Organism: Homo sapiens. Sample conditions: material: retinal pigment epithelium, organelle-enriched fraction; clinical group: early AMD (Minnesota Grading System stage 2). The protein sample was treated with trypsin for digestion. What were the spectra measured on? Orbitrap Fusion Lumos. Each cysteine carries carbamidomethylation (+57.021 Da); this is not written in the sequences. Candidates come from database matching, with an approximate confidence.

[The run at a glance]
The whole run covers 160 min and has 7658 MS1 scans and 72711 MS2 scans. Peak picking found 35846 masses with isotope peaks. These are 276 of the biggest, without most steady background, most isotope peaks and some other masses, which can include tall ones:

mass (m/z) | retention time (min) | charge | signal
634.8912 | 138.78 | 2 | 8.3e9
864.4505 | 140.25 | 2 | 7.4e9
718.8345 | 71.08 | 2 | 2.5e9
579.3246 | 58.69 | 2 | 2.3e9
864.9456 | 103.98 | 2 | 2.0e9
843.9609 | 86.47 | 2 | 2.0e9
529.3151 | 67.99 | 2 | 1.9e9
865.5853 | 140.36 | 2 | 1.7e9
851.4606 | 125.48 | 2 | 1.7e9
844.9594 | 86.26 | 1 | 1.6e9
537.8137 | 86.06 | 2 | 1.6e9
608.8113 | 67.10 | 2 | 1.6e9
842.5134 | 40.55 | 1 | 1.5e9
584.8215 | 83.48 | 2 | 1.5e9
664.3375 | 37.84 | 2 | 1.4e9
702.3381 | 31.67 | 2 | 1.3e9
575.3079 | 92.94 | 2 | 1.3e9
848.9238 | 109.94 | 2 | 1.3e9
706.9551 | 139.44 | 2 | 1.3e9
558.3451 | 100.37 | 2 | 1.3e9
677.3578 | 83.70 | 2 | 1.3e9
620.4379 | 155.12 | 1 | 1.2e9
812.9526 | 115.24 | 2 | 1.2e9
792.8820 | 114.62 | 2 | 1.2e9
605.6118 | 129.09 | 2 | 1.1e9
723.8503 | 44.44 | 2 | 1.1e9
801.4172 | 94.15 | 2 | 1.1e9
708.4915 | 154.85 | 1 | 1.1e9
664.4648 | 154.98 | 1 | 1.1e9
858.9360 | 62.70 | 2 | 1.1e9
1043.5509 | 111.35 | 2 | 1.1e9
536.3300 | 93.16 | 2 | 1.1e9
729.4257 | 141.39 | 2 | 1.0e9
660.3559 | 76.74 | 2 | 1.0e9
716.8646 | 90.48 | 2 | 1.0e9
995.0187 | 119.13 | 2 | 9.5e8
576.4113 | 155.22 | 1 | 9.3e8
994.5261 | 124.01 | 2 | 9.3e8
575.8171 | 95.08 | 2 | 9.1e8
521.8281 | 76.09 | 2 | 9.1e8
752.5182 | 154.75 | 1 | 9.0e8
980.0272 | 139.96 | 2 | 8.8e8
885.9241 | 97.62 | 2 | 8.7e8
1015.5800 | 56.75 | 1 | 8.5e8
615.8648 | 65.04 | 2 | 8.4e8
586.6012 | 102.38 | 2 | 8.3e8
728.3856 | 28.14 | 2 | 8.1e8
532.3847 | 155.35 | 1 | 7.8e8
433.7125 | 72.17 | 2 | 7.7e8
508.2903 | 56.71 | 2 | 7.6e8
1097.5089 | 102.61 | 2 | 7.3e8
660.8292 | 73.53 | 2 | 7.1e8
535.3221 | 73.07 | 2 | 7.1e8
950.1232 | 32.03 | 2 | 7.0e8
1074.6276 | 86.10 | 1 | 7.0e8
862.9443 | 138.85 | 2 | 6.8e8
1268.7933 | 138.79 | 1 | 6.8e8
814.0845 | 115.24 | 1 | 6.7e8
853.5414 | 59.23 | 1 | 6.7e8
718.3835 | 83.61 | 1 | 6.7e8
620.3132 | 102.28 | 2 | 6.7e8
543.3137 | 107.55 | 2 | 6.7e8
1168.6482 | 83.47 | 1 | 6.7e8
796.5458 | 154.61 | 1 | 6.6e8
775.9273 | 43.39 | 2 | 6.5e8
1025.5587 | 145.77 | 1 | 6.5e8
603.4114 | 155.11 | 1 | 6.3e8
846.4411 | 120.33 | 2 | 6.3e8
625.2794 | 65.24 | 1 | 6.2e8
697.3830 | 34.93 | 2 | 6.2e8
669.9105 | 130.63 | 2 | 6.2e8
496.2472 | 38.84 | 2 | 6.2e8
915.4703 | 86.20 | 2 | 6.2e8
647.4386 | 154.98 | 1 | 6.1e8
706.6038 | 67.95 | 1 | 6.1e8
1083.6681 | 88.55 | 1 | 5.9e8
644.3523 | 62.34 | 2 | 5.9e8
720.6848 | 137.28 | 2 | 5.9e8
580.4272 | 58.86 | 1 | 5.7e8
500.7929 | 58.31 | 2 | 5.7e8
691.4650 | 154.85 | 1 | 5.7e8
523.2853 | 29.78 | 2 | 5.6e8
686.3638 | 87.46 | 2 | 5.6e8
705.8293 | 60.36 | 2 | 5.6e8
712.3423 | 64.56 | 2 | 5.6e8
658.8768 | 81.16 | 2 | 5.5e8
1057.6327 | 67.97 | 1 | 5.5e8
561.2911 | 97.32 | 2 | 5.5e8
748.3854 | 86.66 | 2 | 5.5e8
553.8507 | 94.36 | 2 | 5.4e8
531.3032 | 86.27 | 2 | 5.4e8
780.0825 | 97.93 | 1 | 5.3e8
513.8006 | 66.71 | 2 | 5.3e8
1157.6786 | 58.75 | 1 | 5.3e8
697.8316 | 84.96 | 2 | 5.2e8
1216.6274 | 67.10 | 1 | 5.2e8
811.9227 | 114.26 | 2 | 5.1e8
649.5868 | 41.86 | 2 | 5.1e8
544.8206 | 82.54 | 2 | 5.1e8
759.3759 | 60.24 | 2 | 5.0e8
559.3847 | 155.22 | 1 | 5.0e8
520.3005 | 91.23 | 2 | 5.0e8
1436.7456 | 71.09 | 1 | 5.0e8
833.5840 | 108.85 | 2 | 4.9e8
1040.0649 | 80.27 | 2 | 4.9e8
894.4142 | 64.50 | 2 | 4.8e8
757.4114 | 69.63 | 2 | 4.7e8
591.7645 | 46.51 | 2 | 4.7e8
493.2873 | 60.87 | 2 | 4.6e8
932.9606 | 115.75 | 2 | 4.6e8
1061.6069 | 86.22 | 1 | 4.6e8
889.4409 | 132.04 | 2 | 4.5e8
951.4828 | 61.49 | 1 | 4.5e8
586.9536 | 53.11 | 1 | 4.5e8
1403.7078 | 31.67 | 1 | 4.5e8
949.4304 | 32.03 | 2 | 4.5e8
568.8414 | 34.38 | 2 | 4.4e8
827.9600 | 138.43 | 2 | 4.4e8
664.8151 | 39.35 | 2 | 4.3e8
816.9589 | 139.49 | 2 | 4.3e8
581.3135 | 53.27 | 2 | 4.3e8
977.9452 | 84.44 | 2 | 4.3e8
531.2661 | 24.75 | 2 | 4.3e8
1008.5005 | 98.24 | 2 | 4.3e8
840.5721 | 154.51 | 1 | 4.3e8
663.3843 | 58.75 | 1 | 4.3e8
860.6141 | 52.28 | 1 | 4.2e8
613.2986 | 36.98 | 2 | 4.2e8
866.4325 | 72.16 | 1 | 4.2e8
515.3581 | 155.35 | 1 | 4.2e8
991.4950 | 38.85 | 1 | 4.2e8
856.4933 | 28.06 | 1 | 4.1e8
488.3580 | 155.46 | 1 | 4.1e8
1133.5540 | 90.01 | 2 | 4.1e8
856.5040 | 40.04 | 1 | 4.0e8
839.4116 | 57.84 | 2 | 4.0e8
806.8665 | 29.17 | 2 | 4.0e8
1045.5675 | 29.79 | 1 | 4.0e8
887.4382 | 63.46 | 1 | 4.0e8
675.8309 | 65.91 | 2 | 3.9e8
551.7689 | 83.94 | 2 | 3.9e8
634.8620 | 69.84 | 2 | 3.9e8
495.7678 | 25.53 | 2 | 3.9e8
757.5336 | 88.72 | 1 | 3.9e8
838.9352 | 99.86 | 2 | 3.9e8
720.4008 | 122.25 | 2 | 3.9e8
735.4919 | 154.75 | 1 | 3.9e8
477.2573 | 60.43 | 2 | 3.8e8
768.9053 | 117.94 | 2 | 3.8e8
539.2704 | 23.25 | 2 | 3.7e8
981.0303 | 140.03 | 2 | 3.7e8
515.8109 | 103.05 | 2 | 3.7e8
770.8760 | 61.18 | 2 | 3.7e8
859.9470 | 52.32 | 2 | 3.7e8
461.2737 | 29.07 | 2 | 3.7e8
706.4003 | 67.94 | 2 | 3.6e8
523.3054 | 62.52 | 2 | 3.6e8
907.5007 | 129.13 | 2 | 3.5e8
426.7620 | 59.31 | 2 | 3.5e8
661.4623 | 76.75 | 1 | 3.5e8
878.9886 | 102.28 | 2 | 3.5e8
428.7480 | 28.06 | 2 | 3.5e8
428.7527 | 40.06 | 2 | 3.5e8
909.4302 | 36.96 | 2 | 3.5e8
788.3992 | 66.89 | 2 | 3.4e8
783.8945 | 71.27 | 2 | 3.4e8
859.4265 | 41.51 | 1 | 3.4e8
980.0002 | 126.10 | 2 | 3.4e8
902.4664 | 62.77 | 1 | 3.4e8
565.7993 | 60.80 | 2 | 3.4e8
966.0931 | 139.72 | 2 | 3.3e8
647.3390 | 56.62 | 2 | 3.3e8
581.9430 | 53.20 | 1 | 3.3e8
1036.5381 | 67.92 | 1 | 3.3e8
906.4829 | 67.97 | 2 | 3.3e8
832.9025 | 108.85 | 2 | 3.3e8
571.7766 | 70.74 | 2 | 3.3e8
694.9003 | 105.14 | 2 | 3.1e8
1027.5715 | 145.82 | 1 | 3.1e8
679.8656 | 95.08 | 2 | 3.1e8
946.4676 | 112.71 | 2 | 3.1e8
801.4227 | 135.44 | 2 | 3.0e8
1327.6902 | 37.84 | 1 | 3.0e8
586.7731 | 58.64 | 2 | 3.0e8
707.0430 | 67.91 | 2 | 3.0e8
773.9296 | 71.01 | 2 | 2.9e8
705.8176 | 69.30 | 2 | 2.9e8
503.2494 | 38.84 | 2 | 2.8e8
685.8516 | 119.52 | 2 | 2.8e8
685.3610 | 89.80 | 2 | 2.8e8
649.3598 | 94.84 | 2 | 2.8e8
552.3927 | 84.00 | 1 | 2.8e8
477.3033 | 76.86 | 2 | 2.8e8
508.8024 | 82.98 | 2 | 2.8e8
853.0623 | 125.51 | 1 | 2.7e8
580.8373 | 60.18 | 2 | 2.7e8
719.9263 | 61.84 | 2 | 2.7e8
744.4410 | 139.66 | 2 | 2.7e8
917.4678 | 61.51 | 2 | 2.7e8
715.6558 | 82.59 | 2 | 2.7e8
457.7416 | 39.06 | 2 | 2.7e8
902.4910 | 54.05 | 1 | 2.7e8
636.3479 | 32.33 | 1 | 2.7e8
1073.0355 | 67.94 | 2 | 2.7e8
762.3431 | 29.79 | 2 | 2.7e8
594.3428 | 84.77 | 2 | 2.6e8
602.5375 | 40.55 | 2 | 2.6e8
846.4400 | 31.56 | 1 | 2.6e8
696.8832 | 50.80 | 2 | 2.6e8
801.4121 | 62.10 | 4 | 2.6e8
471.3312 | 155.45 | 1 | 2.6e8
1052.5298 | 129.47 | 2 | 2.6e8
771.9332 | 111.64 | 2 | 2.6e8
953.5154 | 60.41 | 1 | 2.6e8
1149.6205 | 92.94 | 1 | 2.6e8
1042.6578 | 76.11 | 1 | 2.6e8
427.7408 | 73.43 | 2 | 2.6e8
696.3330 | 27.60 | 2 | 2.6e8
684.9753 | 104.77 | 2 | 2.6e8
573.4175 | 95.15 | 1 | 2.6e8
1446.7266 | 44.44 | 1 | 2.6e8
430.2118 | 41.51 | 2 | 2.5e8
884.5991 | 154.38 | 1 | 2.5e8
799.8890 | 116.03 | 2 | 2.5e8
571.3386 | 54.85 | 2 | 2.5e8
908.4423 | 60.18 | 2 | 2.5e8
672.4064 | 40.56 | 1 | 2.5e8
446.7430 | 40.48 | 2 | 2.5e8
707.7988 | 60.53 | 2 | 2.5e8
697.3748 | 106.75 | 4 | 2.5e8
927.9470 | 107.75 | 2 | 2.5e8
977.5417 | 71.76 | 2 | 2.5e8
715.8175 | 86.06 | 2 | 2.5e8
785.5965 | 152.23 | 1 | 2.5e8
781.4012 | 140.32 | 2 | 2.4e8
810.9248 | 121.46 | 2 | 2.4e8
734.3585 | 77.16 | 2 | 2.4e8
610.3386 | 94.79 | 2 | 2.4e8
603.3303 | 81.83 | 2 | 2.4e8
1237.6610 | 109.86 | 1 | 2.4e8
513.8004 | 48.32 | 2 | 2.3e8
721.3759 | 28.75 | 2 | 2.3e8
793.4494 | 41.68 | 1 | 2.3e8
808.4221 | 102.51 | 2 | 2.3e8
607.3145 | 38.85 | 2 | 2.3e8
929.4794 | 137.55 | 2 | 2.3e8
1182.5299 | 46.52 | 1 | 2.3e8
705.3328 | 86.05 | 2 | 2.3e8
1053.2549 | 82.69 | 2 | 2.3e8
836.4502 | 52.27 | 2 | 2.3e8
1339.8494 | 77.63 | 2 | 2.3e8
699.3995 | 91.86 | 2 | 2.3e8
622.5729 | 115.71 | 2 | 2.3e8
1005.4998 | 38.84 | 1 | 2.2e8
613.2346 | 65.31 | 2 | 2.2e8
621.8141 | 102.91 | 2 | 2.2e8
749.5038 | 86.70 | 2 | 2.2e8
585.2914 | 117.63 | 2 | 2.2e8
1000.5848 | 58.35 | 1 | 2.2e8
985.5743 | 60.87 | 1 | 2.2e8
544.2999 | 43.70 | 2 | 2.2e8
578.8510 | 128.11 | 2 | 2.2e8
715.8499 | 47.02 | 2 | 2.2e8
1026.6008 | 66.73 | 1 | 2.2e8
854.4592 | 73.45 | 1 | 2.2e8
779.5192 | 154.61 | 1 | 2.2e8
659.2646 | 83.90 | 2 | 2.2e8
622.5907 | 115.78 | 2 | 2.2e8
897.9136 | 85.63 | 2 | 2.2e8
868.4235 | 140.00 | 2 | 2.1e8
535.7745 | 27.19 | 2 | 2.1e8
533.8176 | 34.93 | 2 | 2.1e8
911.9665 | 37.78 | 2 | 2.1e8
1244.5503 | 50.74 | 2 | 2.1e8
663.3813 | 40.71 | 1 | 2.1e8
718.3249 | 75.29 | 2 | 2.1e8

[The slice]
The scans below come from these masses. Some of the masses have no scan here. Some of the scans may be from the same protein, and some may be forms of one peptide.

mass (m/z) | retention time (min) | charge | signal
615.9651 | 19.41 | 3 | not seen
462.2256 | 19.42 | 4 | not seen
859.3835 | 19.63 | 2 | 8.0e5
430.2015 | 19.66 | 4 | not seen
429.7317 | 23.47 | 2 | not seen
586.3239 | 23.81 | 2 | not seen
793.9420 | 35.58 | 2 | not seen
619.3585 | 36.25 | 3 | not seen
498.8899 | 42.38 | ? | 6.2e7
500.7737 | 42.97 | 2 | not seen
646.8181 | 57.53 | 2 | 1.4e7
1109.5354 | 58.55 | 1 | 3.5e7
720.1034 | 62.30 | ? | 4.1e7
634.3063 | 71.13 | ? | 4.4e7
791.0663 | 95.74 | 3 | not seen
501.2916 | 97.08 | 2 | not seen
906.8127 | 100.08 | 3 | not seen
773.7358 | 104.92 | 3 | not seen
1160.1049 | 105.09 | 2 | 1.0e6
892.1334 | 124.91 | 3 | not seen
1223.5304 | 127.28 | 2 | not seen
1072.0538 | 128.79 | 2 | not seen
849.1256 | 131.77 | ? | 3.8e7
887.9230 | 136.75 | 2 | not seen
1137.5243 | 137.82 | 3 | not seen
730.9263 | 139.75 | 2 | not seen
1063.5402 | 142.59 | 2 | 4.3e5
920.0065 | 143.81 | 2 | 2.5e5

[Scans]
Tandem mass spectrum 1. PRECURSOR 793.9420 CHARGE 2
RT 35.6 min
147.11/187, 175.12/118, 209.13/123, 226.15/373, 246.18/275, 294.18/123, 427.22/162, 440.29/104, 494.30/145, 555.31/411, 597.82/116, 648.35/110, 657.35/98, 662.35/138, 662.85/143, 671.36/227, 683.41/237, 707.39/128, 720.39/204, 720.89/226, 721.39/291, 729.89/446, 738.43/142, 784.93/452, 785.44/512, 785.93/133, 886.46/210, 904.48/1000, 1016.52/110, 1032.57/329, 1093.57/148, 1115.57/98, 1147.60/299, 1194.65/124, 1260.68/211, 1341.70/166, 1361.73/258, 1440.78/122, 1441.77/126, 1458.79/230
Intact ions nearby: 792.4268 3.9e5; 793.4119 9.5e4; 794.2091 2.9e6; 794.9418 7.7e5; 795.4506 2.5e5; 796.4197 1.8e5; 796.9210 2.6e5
Annotated peaks: y1+ +K 147.11 | y2+ +V 246.18 | y4+ +TF 494.30 | y6+ +PE 720.39 | y8+ +PS 904.48 | y9+ +K 1032.57 | y10+ +D 1147.60 | y11+ +L 1260.68 | y12+ +T 1361.73 | y13+ +P 1458.79 | y13++ 729.89 | b2+ +KP 226.15 | b4+ +TL 440.29 | b5+ +D 555.31 | b6+ +K 683.41 | b10+ 1093.57 | b11+ +T 1194.65 | b11++ 597.82 | b12+ +F 1341.70 | b12++ 671.36 | b13+ +V 1440.78 | b13++ 720.89 | y8-H2O+ 886.46 | y13-NH3+ 1441.77 | y13-NH3++ 721.39 | b2-NH3+ 209.13 | b12-H2O++ 662.35 | b12-NH3++ 662.85 | parent-H2O++ 784.93 | parent-NH3++ 785.44 | internal PTLD 427.22
Peptide: KPTLDKPSPETFVK 0.99

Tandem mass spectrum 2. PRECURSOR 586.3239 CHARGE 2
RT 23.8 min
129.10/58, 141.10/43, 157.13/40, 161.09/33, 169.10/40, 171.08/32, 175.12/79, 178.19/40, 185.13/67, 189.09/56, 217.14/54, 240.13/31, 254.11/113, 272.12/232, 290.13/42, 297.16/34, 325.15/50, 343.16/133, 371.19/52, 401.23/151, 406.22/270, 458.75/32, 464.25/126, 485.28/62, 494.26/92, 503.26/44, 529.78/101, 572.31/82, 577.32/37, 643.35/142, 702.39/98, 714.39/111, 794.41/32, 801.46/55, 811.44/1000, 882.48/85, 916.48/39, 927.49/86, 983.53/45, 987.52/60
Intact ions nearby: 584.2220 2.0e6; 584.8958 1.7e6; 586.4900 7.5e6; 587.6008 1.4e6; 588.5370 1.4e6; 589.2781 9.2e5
Annotated peaks: y1+ +R 175.12 | y5+ 503.26 | y7+ +GK(me) 702.39 | y8+ +V 801.46 | y8++ 401.23 | y9+ +D 916.48 | y9++ 458.75 | y10+ +A 987.52 | y10++ 494.26 | y11++ +A 529.78 | b2+ +LA 185.13 | b4+ +AD 371.19 | a2+ 157.13 | parent-H2O++ 577.32 | internal DVG 272.12 | internal ADVG 343.16
Peptide: LAADVGK(me)AGAER 0.85; alternatively something else 0.15

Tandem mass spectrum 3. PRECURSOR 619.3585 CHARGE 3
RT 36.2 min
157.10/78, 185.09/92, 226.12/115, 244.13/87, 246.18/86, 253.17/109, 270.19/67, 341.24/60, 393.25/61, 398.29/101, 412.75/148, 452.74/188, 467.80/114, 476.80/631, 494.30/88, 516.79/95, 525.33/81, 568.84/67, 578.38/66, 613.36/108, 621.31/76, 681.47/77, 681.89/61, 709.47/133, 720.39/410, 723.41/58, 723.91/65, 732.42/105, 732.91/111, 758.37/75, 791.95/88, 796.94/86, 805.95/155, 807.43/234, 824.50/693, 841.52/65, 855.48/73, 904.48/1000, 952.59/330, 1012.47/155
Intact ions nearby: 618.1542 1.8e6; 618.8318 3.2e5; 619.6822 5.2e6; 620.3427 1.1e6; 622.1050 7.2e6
Relative to scan 1, the neutral mass is about 269.18 Da heavier. Shared peaks include scan 1's y2+, y4+, y6+ and y8+. Moved by the same mass, divided by the ion's charge: scan 1's b4+ to 709.47 (b6+ here), b5+ to 824.50 (b7+ here), b6+ to 952.59 (b8+ here), b11++ to 732.42 (b13++ here), b12++ to 805.95 (b14++ here).
Annotated peaks: y2+ +VK 246.18 | y3+ +F 393.25 | y4+ +T 494.30 | y6+ +PE 720.39 | y7+ +S 807.43 | y8+ +P 904.48 | y8++ 452.74 | y9++ +K 516.79 | b2+ +IR 270.19 | b3+ +K 398.29 | b6+ +PTL 709.47 | b7+ +D 824.50 | b7++ 412.75 | b8+ +K 952.59 | b8++ 476.80 | b9++ +P 525.33 | b10++ +S 568.84 | b12++ +PE 681.89 | b13++ +T 732.42 | b14++ +F 805.95 | b15++ +V 855.48 | b2-NH3+ 253.17 | b5-H2O+ 578.38 | b8-H2O++ 467.80 | b13-H2O++ 723.41 | b13-NH3++ 723.91 | b14-H2O++ 796.94 | a6+ 681.47 | parent-H2O+++ 613.36 | internal PS-CO 157.10 | internal PS 185.09 | internal DK 244.13 | b13++ isotope 732.91
Peptide: IRKPTLDKPSPETFVK 0.99

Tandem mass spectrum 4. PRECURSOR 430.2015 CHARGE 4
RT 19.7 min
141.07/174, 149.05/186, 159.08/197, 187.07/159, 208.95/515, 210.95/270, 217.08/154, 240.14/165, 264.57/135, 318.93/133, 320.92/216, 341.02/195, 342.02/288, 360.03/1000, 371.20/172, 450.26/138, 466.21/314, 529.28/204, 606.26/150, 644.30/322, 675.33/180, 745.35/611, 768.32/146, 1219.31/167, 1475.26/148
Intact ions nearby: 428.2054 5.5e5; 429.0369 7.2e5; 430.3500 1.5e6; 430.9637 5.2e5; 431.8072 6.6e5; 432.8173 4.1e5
Annotated peaks: y3+ +HSK 371.20 | y5+ +SA 529.28 | y6+ +D 644.30 | y7+ +T 745.35 | y9++ +GE 466.21
Peptide: LKDETEAGETDSAHSK 0.90

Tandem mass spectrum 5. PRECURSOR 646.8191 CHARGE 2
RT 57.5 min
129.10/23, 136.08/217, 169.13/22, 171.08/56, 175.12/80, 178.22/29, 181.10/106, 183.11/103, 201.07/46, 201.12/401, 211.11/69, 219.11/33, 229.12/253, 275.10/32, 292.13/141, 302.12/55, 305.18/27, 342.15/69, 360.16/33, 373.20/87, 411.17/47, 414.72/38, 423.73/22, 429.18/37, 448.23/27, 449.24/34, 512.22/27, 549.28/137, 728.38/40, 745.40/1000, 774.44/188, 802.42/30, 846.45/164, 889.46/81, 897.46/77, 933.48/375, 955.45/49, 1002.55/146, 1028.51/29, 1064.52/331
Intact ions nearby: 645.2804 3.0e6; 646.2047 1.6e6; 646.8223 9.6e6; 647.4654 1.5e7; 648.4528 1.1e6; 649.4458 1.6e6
Annotated peaks: y1+ +R 175.12 | y3+ +CL 448.23 | y4+ +T 549.28 | y6+ +PV 745.40 | y6++ 373.20 | y7+ +T 846.45 | y7++ 423.73 | y8+ +S 933.48 | y9+ +M 1064.52 | b2+ +EV 229.12 | b3+ +M 360.16 | y6-NH3+ 728.38 | y7-H2O++ 414.72 | b2-H2O+ 211.11 | b3-H2O+ 342.15 | b4-H2O+ 429.18 | a2+ 201.12
Peptide: EVMSTPVTCLR 0.99
Probable second peptide in the scan: YQLDPTASISAK/2 at m/z 647.34, with b2+ 292.13 | y3+ 305.18 | y8+ 774.44 | y9+ 889.46 | y10+ 1002.55

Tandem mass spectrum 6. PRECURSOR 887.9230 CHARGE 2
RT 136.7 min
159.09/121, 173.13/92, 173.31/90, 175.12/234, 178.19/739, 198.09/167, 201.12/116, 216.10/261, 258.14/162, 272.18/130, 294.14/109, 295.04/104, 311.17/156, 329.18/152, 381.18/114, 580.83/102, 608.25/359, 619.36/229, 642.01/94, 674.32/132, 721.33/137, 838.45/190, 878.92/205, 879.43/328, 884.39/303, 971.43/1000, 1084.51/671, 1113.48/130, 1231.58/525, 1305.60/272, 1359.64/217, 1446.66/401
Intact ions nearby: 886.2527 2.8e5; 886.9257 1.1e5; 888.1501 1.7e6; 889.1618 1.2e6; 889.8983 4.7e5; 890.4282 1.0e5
Annotated peaks: y1+ +R 175.12 | y5+ 608.25 | y6+ +L 721.33 | y7+ +Y 884.39 | y8+ +S 971.43 | y9+ +L 1084.51 | y10+ +F 1231.58 | y11+ +Q 1359.64 | y12+ +S 1446.66 | b2+ +QS 216.10 | b3+ +L 329.18 | b2-H2O+ 198.09 | b3-H2O+ 311.17 | b6-NH3+ 674.32 | parent-H2O++ 878.92 | internal SL-CO 173.13 | internal SL 201.12 | parent-H2O++ isotope 879.43
Peptide: QSLSQFLSYLSACDR 0.99

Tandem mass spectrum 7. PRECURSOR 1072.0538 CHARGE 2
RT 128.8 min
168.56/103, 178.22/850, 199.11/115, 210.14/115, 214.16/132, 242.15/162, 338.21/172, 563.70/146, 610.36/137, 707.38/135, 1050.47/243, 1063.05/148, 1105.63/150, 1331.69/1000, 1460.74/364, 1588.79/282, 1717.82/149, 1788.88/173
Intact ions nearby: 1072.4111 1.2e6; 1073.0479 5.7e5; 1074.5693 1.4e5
Annotated peaks: y11+ 1331.69 | y12+ +E 1460.74 | y13+ +Q 1588.79 | y14+ +E 1717.82 | y15+ +A 1788.88 | b2+ +QL 242.15 | b3-NH3+ 338.21 | a2+ 214.16 | parent-H2O++ 1063.05
Peptide: QLLAEQEPEVQEVSQLFR 0.90

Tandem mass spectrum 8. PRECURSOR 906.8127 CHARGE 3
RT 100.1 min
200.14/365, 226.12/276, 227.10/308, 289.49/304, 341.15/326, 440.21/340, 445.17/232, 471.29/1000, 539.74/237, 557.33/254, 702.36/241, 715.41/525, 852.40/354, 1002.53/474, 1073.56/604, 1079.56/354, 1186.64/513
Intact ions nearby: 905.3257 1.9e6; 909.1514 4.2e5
Annotated peaks: y4+ 471.29 | y6+ +PF 715.41 | y9+ +SAE 1002.53 | y10+ +A 1073.56 | y11+ +L 1186.64 | b7+ 852.40 | a2+ 200.14 | internal PQ 226.12 | internal PE 227.10 | internal PEN 341.15 | internal PENV 440.21
Peptide: NIVHCDLKPENVLLASAEPFPQVK 0.90

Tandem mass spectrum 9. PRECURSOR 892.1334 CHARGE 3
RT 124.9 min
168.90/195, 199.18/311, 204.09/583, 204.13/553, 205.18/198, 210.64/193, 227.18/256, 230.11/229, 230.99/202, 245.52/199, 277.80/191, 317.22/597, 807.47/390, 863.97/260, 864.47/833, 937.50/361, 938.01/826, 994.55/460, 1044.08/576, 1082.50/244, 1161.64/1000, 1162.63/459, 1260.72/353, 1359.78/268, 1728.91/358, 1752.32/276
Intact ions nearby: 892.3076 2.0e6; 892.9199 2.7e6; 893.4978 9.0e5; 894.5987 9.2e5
Annotated peaks: y2+ +GK 204.13 | y3+ +I 317.22 | y16++ 864.47 | y17++ +F 938.01 | y18++ +I 994.55 | y19++ +V 1044.08 | internal TGA 230.11
Peptide: DSTGARVIFPAAEDKDQ(deam)DLITIIGK 0.40; alternatively DSTGAR(cit)VIFPAAEDKDQDLITIIGK 0.35; alternatively something else 0.25
Localization is not certain.

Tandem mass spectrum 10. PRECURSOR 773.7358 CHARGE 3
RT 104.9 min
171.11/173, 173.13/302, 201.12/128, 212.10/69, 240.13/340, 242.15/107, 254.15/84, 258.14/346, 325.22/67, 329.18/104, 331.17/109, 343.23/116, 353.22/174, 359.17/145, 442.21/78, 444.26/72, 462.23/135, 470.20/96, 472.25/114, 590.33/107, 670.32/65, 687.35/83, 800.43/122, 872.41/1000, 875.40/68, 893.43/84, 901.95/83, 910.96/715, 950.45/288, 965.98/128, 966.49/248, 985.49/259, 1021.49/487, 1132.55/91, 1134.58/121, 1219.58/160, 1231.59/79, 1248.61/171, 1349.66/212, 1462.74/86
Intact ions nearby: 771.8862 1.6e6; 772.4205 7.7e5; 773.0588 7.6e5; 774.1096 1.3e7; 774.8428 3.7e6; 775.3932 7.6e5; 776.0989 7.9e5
Annotated peaks: y3+ +WEK 462.23 | y4+ +K 590.33 | y7+ +TSD 893.43 | y8+ +G 950.45 | y9+ +A 1021.49 | y10+ +I 1134.58 | y11+ +N 1248.61 | y12+ +T 1349.66 | y13+ +L 1462.74 | y17++ 910.96 | b2+ +VA 171.11 | b3+ +S 258.14 | y5-H2O+ 687.35 | y11-NH3+ 1231.59 | y17-H2O++ 901.95 | y18-H2O++ 965.98 | y18-NH3++ 966.49 | b3-H2O+ 240.13 | b4-H2O+ 353.22 | internal PGG 212.10 | internal IQ 242.15 | internal PGGF 359.17 | internal PGGFL 472.25
Peptide: VASIQPGGFLTNIAGTSDKWEK 0.99
Probable second peptide in the scan: VTQSFLPPGWEMR/2 at m/z 774.38, with b2+ 201.12 | b3+ 329.18 | y7+ 872.41 | y8+ 985.49 | y9+ 1132.55 | y10+ 1219.58

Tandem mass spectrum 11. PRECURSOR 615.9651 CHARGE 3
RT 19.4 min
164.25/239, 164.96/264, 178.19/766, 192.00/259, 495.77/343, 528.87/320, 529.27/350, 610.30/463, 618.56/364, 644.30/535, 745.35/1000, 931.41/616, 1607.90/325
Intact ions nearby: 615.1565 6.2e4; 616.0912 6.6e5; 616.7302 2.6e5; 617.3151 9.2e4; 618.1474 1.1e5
Against scan 4, this peptide measures about 128.10 Da heavier. Recurring here: that scan's y5+, y6+ and y7+.
Annotated peaks: y5+ 529.27 | y6+ +D 644.30 | y7+ +T 745.35 | y9+ +GE 931.41 | parent-NH3+++ 610.30
Peptide: KLKDETEAGETDSAHSK 0.90

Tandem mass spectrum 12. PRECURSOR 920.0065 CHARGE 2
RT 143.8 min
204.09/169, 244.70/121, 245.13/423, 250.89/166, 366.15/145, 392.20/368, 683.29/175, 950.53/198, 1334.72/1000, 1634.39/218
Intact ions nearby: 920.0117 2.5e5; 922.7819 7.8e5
Annotated peaks: y8+ 950.53 | y12+ 1334.72 | b2+ +MI 245.13 | b3+ +F 392.20
Peptide: MIFIPSSIAFLTTLER 0.90

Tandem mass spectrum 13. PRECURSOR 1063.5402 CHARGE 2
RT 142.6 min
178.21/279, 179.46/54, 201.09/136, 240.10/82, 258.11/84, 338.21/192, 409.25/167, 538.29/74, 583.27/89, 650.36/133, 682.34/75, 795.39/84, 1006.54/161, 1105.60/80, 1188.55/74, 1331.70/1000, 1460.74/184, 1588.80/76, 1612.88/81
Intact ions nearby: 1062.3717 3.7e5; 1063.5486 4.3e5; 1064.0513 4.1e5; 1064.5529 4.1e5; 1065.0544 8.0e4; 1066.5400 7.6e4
Against scan 7, this peptide measures about 17.03 Da lighter. Recurring here: scan 7's y11+, y12+ and y13+.
Annotated peaks: y5+ 650.36 | y8+ +QEV 1006.54 | y9+ +V 1105.60 | y11+ +PE 1331.70 | y12+ +E 1460.74 | y13+ +Q 1588.80 | b3+ +(pyro)-QLL 338.21 | b4+ +A 409.25 | b5+ +E 538.29 | b7+ +QE 795.39 | internal AE 201.09 | internal EQ-H2O 240.10 | internal EQ 258.11 | internal PEVQE 583.27 | internal PEVQEV 682.34
Peptide: (pyro)-QLLAEQEPEVQEVSQLFR 0.90

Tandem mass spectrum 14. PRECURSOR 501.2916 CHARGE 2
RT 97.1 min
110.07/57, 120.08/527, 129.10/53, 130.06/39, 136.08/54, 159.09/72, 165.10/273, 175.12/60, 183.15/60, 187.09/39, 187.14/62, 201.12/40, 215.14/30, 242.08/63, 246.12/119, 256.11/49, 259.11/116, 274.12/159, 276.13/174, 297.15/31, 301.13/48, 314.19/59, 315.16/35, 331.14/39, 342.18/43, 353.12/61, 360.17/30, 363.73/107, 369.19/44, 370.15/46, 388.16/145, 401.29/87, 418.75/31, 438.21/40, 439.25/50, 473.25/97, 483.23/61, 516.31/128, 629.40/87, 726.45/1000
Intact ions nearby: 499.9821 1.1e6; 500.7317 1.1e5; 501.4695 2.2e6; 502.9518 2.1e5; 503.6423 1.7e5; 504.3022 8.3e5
Annotated peaks: y1+ +R 175.12 | y3+ +LI 401.29 | y4+ +D 516.31 | y5+ +I 629.40 | y6+ +P 726.45 | y6++ 363.73 | b2+ +FQ 276.13 | y7-H2O++ 418.75 | b2-NH3+ 259.11 | immonium F 120.08
Peptide: FQPIDLIR 0.98

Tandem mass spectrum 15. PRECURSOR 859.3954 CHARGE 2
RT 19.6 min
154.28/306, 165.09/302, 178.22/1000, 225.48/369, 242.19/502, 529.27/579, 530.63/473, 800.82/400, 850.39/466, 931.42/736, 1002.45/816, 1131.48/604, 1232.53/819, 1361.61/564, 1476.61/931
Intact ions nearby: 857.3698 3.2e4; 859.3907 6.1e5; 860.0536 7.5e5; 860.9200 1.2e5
Annotated peaks: y5+ 529.27 | y9+ 931.42 | y10+ +A 1002.45 | y11+ +E 1131.48 | y12+ +T 1232.53 | y13+ +E 1361.61 | y14+ +D 1476.61 | b2+ +LK 242.19 | parent-H2O++ 850.39
Peptide: LKDETEAGETDSAHSK 0.90

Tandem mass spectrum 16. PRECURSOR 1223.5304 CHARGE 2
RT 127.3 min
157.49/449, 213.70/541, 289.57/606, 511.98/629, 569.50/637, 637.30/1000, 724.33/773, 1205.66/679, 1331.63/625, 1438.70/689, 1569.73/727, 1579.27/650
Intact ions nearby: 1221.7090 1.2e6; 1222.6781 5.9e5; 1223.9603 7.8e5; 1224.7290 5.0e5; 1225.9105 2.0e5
Annotated peaks: y5+ 637.30 | y6+ +S 724.33 | y14+ 1569.73
Peptide: SLNCSGEEASESLMNLSPFDMK 0.60; alternatively something else 0.40

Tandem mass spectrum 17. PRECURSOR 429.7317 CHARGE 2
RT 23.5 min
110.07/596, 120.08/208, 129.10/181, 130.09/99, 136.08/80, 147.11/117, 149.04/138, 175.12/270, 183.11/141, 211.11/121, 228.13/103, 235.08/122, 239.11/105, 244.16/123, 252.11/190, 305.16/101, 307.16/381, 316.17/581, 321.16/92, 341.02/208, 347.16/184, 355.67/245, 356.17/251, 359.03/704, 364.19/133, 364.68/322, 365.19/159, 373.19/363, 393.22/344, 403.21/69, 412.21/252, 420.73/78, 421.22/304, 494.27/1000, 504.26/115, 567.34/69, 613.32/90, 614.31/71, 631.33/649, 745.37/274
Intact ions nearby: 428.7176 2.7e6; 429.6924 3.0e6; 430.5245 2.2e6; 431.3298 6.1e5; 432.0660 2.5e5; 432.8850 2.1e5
Annotated peaks: y1+ +R 175.12 | y3+ +AF 393.22 | y4+ +T 494.27 | y5+ +H 631.33 | y5++ 316.17 | y6+ +N 745.37 | y6++ 373.19 | b2+ +IN 228.13 | y2-NH3+ 305.16 | y5-H2O+ 613.32 | y5-H2O++ 307.16 | y6-H2O++ 364.19 | y6-NH3++ 364.68 | b2-NH3+ 211.11 | parent-H2O++ 420.73 | parent-NH3++ 421.22 | internal HT 239.11 | internal NH 252.11 | immonium H 110.07 | immonium F 120.08
Peptide: INHTAFR 0.99

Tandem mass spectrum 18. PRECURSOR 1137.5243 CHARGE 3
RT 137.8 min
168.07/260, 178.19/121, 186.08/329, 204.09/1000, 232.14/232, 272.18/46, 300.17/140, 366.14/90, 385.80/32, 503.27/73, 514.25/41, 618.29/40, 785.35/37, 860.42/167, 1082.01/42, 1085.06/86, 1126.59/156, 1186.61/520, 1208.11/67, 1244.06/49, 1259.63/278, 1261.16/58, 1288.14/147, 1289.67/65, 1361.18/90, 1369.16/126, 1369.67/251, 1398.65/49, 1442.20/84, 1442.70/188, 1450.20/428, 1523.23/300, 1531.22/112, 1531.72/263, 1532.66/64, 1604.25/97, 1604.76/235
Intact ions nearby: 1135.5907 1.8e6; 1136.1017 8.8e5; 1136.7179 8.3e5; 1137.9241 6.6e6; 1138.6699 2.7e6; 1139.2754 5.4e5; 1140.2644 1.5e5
Annotated peaks: y2+ +GR 232.14 | y4+ +RD 503.27 | y5+ +D 618.29 | y7+ +LE 860.42 | b2+ +LW 300.17 | a2+ 272.18 | ox HexNAc-2H2O 168.07 | ox HexNAc-H2O 186.08 | ox HexNAc 204.09 | ox HexHexNAc 366.14 | Y0++ 1085.06 | Y1++ 1186.61 | Y1+Fuc++ 1259.63 | Y2++ 1288.14 | Y3++ 1369.16 | Y4++ 1450.20 | Y5++ 1531.22 | Y3++ isotope 1369.67 | Y5++ isotope 1531.72
Peptide: LWLPVN(HexNAc3Hex3Fuc1)LTWADLEDRDGR 0.90

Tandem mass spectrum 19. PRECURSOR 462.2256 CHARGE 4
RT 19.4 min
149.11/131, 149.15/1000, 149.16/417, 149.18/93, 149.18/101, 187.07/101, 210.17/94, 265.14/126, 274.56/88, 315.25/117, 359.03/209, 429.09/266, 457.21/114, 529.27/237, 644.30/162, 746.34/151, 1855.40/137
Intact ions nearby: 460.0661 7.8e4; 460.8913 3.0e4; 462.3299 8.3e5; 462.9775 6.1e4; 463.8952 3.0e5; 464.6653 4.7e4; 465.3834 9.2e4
Annotated peaks: y5+ 529.27 | y5++ 265.14 | y6+ +D 644.30 | y9-H2O++ 457.21
Peptide: KLKDETEAGETDSAHSK 0.60; alternatively something else 0.40

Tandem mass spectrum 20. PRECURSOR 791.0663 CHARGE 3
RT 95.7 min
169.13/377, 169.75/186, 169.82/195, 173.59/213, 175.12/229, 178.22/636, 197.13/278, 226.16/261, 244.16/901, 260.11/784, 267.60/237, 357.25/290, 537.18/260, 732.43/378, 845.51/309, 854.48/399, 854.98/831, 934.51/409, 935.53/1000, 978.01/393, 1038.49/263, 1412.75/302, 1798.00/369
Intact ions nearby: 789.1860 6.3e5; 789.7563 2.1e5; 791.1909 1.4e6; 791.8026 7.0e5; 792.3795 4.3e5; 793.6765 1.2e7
Annotated peaks: y2+ +PK 244.16 | y3+ +L 357.25 | y6+ +FLD 732.43 | y7+ +L 845.51 | b2+ +VC 260.11 | y2-H2O+ 226.16
Peptide: VCRSCPVVQ(deam)SSQHLFLDLPK 0.45; alternatively VCRSCPVVQSSQ(deam)HLFLDLPK 0.35; alternatively VCRSCPVVQSSQHLFLDLPK isolated at M+1 0.10
A deamidated peptide is hard to tell from a heavier isotope of the unmodified one.

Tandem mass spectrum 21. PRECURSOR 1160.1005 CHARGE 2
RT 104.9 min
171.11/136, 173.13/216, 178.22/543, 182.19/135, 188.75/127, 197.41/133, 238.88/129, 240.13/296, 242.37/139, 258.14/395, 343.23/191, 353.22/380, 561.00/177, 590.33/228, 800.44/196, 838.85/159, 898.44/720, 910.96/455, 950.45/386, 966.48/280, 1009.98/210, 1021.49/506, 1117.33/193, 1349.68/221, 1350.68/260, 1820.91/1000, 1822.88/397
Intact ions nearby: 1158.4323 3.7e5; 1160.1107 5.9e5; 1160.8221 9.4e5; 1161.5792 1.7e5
Same neutral mass as scan 10, in a different charge state and at about the same time. The peaks in common include scan 10's b2+, b3+, y4+, y8+, y9+, y12+ and y17++.
Annotated peaks: y4+ 590.33 | y8+ 950.45 | y9+ +A 1021.49 | y12+ +TNI 1349.68 | y17+ 1820.91 | y17++ 910.96 | b2+ +VA 171.11 | b3+ +S 258.14 | y18-NH3++ 966.48 | b3-H2O+ 240.13 | b4-H2O+ 353.22 | y12+ isotope 1350.68
Peptide: VASIQPGGFLTNIAGTSDKWEK 0.90

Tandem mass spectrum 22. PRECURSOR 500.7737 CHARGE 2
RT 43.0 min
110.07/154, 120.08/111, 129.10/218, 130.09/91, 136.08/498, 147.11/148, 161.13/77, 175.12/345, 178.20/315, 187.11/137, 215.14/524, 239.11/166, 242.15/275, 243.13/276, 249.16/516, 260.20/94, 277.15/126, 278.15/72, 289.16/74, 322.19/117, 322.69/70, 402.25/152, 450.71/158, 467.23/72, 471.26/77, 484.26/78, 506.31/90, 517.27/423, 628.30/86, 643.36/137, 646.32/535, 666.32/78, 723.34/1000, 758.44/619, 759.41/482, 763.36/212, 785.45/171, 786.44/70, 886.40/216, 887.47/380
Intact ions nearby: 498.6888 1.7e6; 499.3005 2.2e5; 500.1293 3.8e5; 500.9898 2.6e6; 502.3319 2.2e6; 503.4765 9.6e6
Annotated peaks: y1+ +R 175.12 | y2+ +N 289.16 | y3+ +L 402.25 | y4+ +D 517.27 | b2+ +QI 242.15
Peptide: QIELDLNR 0.60; alternatively QILEDLNR 0.40
The order of two neighbouring residues is in doubt.

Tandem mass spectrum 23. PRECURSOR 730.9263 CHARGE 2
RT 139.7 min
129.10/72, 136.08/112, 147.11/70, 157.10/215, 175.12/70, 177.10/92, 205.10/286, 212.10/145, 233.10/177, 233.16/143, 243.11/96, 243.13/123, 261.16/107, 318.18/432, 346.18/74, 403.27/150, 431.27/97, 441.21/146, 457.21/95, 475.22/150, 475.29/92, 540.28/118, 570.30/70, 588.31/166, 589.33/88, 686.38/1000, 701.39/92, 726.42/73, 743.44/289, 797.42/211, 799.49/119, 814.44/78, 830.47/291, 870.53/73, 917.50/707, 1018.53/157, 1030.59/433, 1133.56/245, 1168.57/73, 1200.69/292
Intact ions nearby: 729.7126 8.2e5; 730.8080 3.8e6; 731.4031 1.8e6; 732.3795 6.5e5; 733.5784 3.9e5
Annotated peaks: y1+ +R 175.12 | y7+ 743.44 | y8+ +S 830.47 | y9+ +S 917.50 | y10+ +L 1030.59 | y12+ +GL 1200.69 | b2+ +LF 261.16 | b3+ +G 318.18 | b4+ +L 431.27 | y7-NH3+ 726.42 | a2+ 233.16 | a4+ 403.27
Peptide: LFGLLSSPLSSLAR 0.99

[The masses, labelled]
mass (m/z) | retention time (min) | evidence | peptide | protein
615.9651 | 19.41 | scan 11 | KLKDETEAGETDSAHSK | ANO2
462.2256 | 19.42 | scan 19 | KLKDETEAGETDSAHSK (uncertain) | ANO2, if the peptide is right
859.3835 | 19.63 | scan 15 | LKDETEAGETDSAHSK | ANO2
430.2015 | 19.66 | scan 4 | LKDETEAGETDSAHSK | ANO2
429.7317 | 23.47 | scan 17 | INHTAFR | CLCN7
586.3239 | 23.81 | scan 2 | LAADVGK(me)AGAER | SLC25A5
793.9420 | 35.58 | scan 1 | KPTLDKPSPETFVK | HSD17B12
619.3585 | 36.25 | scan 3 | IRKPTLDKPSPETFVK | HSD17B12
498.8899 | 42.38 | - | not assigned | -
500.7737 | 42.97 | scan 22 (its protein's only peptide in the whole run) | QIELDLNR (uncertain) | TBC1D2, if the peptide is right (rests on one peptide)
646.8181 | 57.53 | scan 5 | EVMSTPVTCLR | CLCN7
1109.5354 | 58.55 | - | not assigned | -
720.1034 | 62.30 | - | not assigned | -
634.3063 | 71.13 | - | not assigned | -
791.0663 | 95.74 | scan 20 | VCRSCPVVQ(deam)SSQHLFLDLPK (uncertain) | MARS1
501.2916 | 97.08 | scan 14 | FQPIDLIR | ANO2
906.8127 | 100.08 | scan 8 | NIVHCDLKPENVLLASAEPFPQVK | PRKD3
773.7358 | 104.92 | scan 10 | VASIQPGGFLTNIAGTSDKWEK | HSD17B2
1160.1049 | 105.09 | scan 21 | VASIQPGGFLTNIAGTSDKWEK | HSD17B2
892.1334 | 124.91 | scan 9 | DSTGARVIFPAAEDKDQ(deam)DLITIIGK (only a guess) | HDLBP, if the peptide is right
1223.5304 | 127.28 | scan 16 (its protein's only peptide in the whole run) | SLNCSGEEASESLMNLSPFDMK (uncertain) | PHKA2, if the peptide is right (rests on one peptide)
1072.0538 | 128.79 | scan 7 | QLLAEQEPEVQEVSQLFR | RD3
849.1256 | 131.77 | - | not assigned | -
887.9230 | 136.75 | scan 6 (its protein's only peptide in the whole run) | QSLSQFLSYLSACDR | UBAP1L (rests on one peptide)
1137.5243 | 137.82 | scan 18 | LWLPVN(HexNAc3Hex3Fuc1)LTWADLEDRDGR | CERS2
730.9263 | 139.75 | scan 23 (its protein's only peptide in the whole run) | LFGLLSSPLSSLAR | RGS20 (rests on one peptide)
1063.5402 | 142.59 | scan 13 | (pyro)-QLLAEQEPEVQEVSQLFR | RD3
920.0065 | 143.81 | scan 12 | MIFIPSSIAFLTTLER | HSD17B11

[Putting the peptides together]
- Scans 1 and 3: 2 peptides of Very-long-chain 3-oxoacyl-CoA reductase (HSD17B12, Q53GQ0). These scans cover residues 242-257 of its 312 residues.
- Scans 4, 11, 14 and 15: 3 peptides of Anoctamin-2 (ANO2, Q9NQ90). These scans cover residues 346-353 and 709-725 of its 1003 residues. Scan 19 may belong here too.
- Scans 5 and 17: 2 peptides of H(+)/Cl(-) exchange transporter 7 (CLCN7, P51798). These scans cover residues 114-120 and 629-639 of its 805 residues.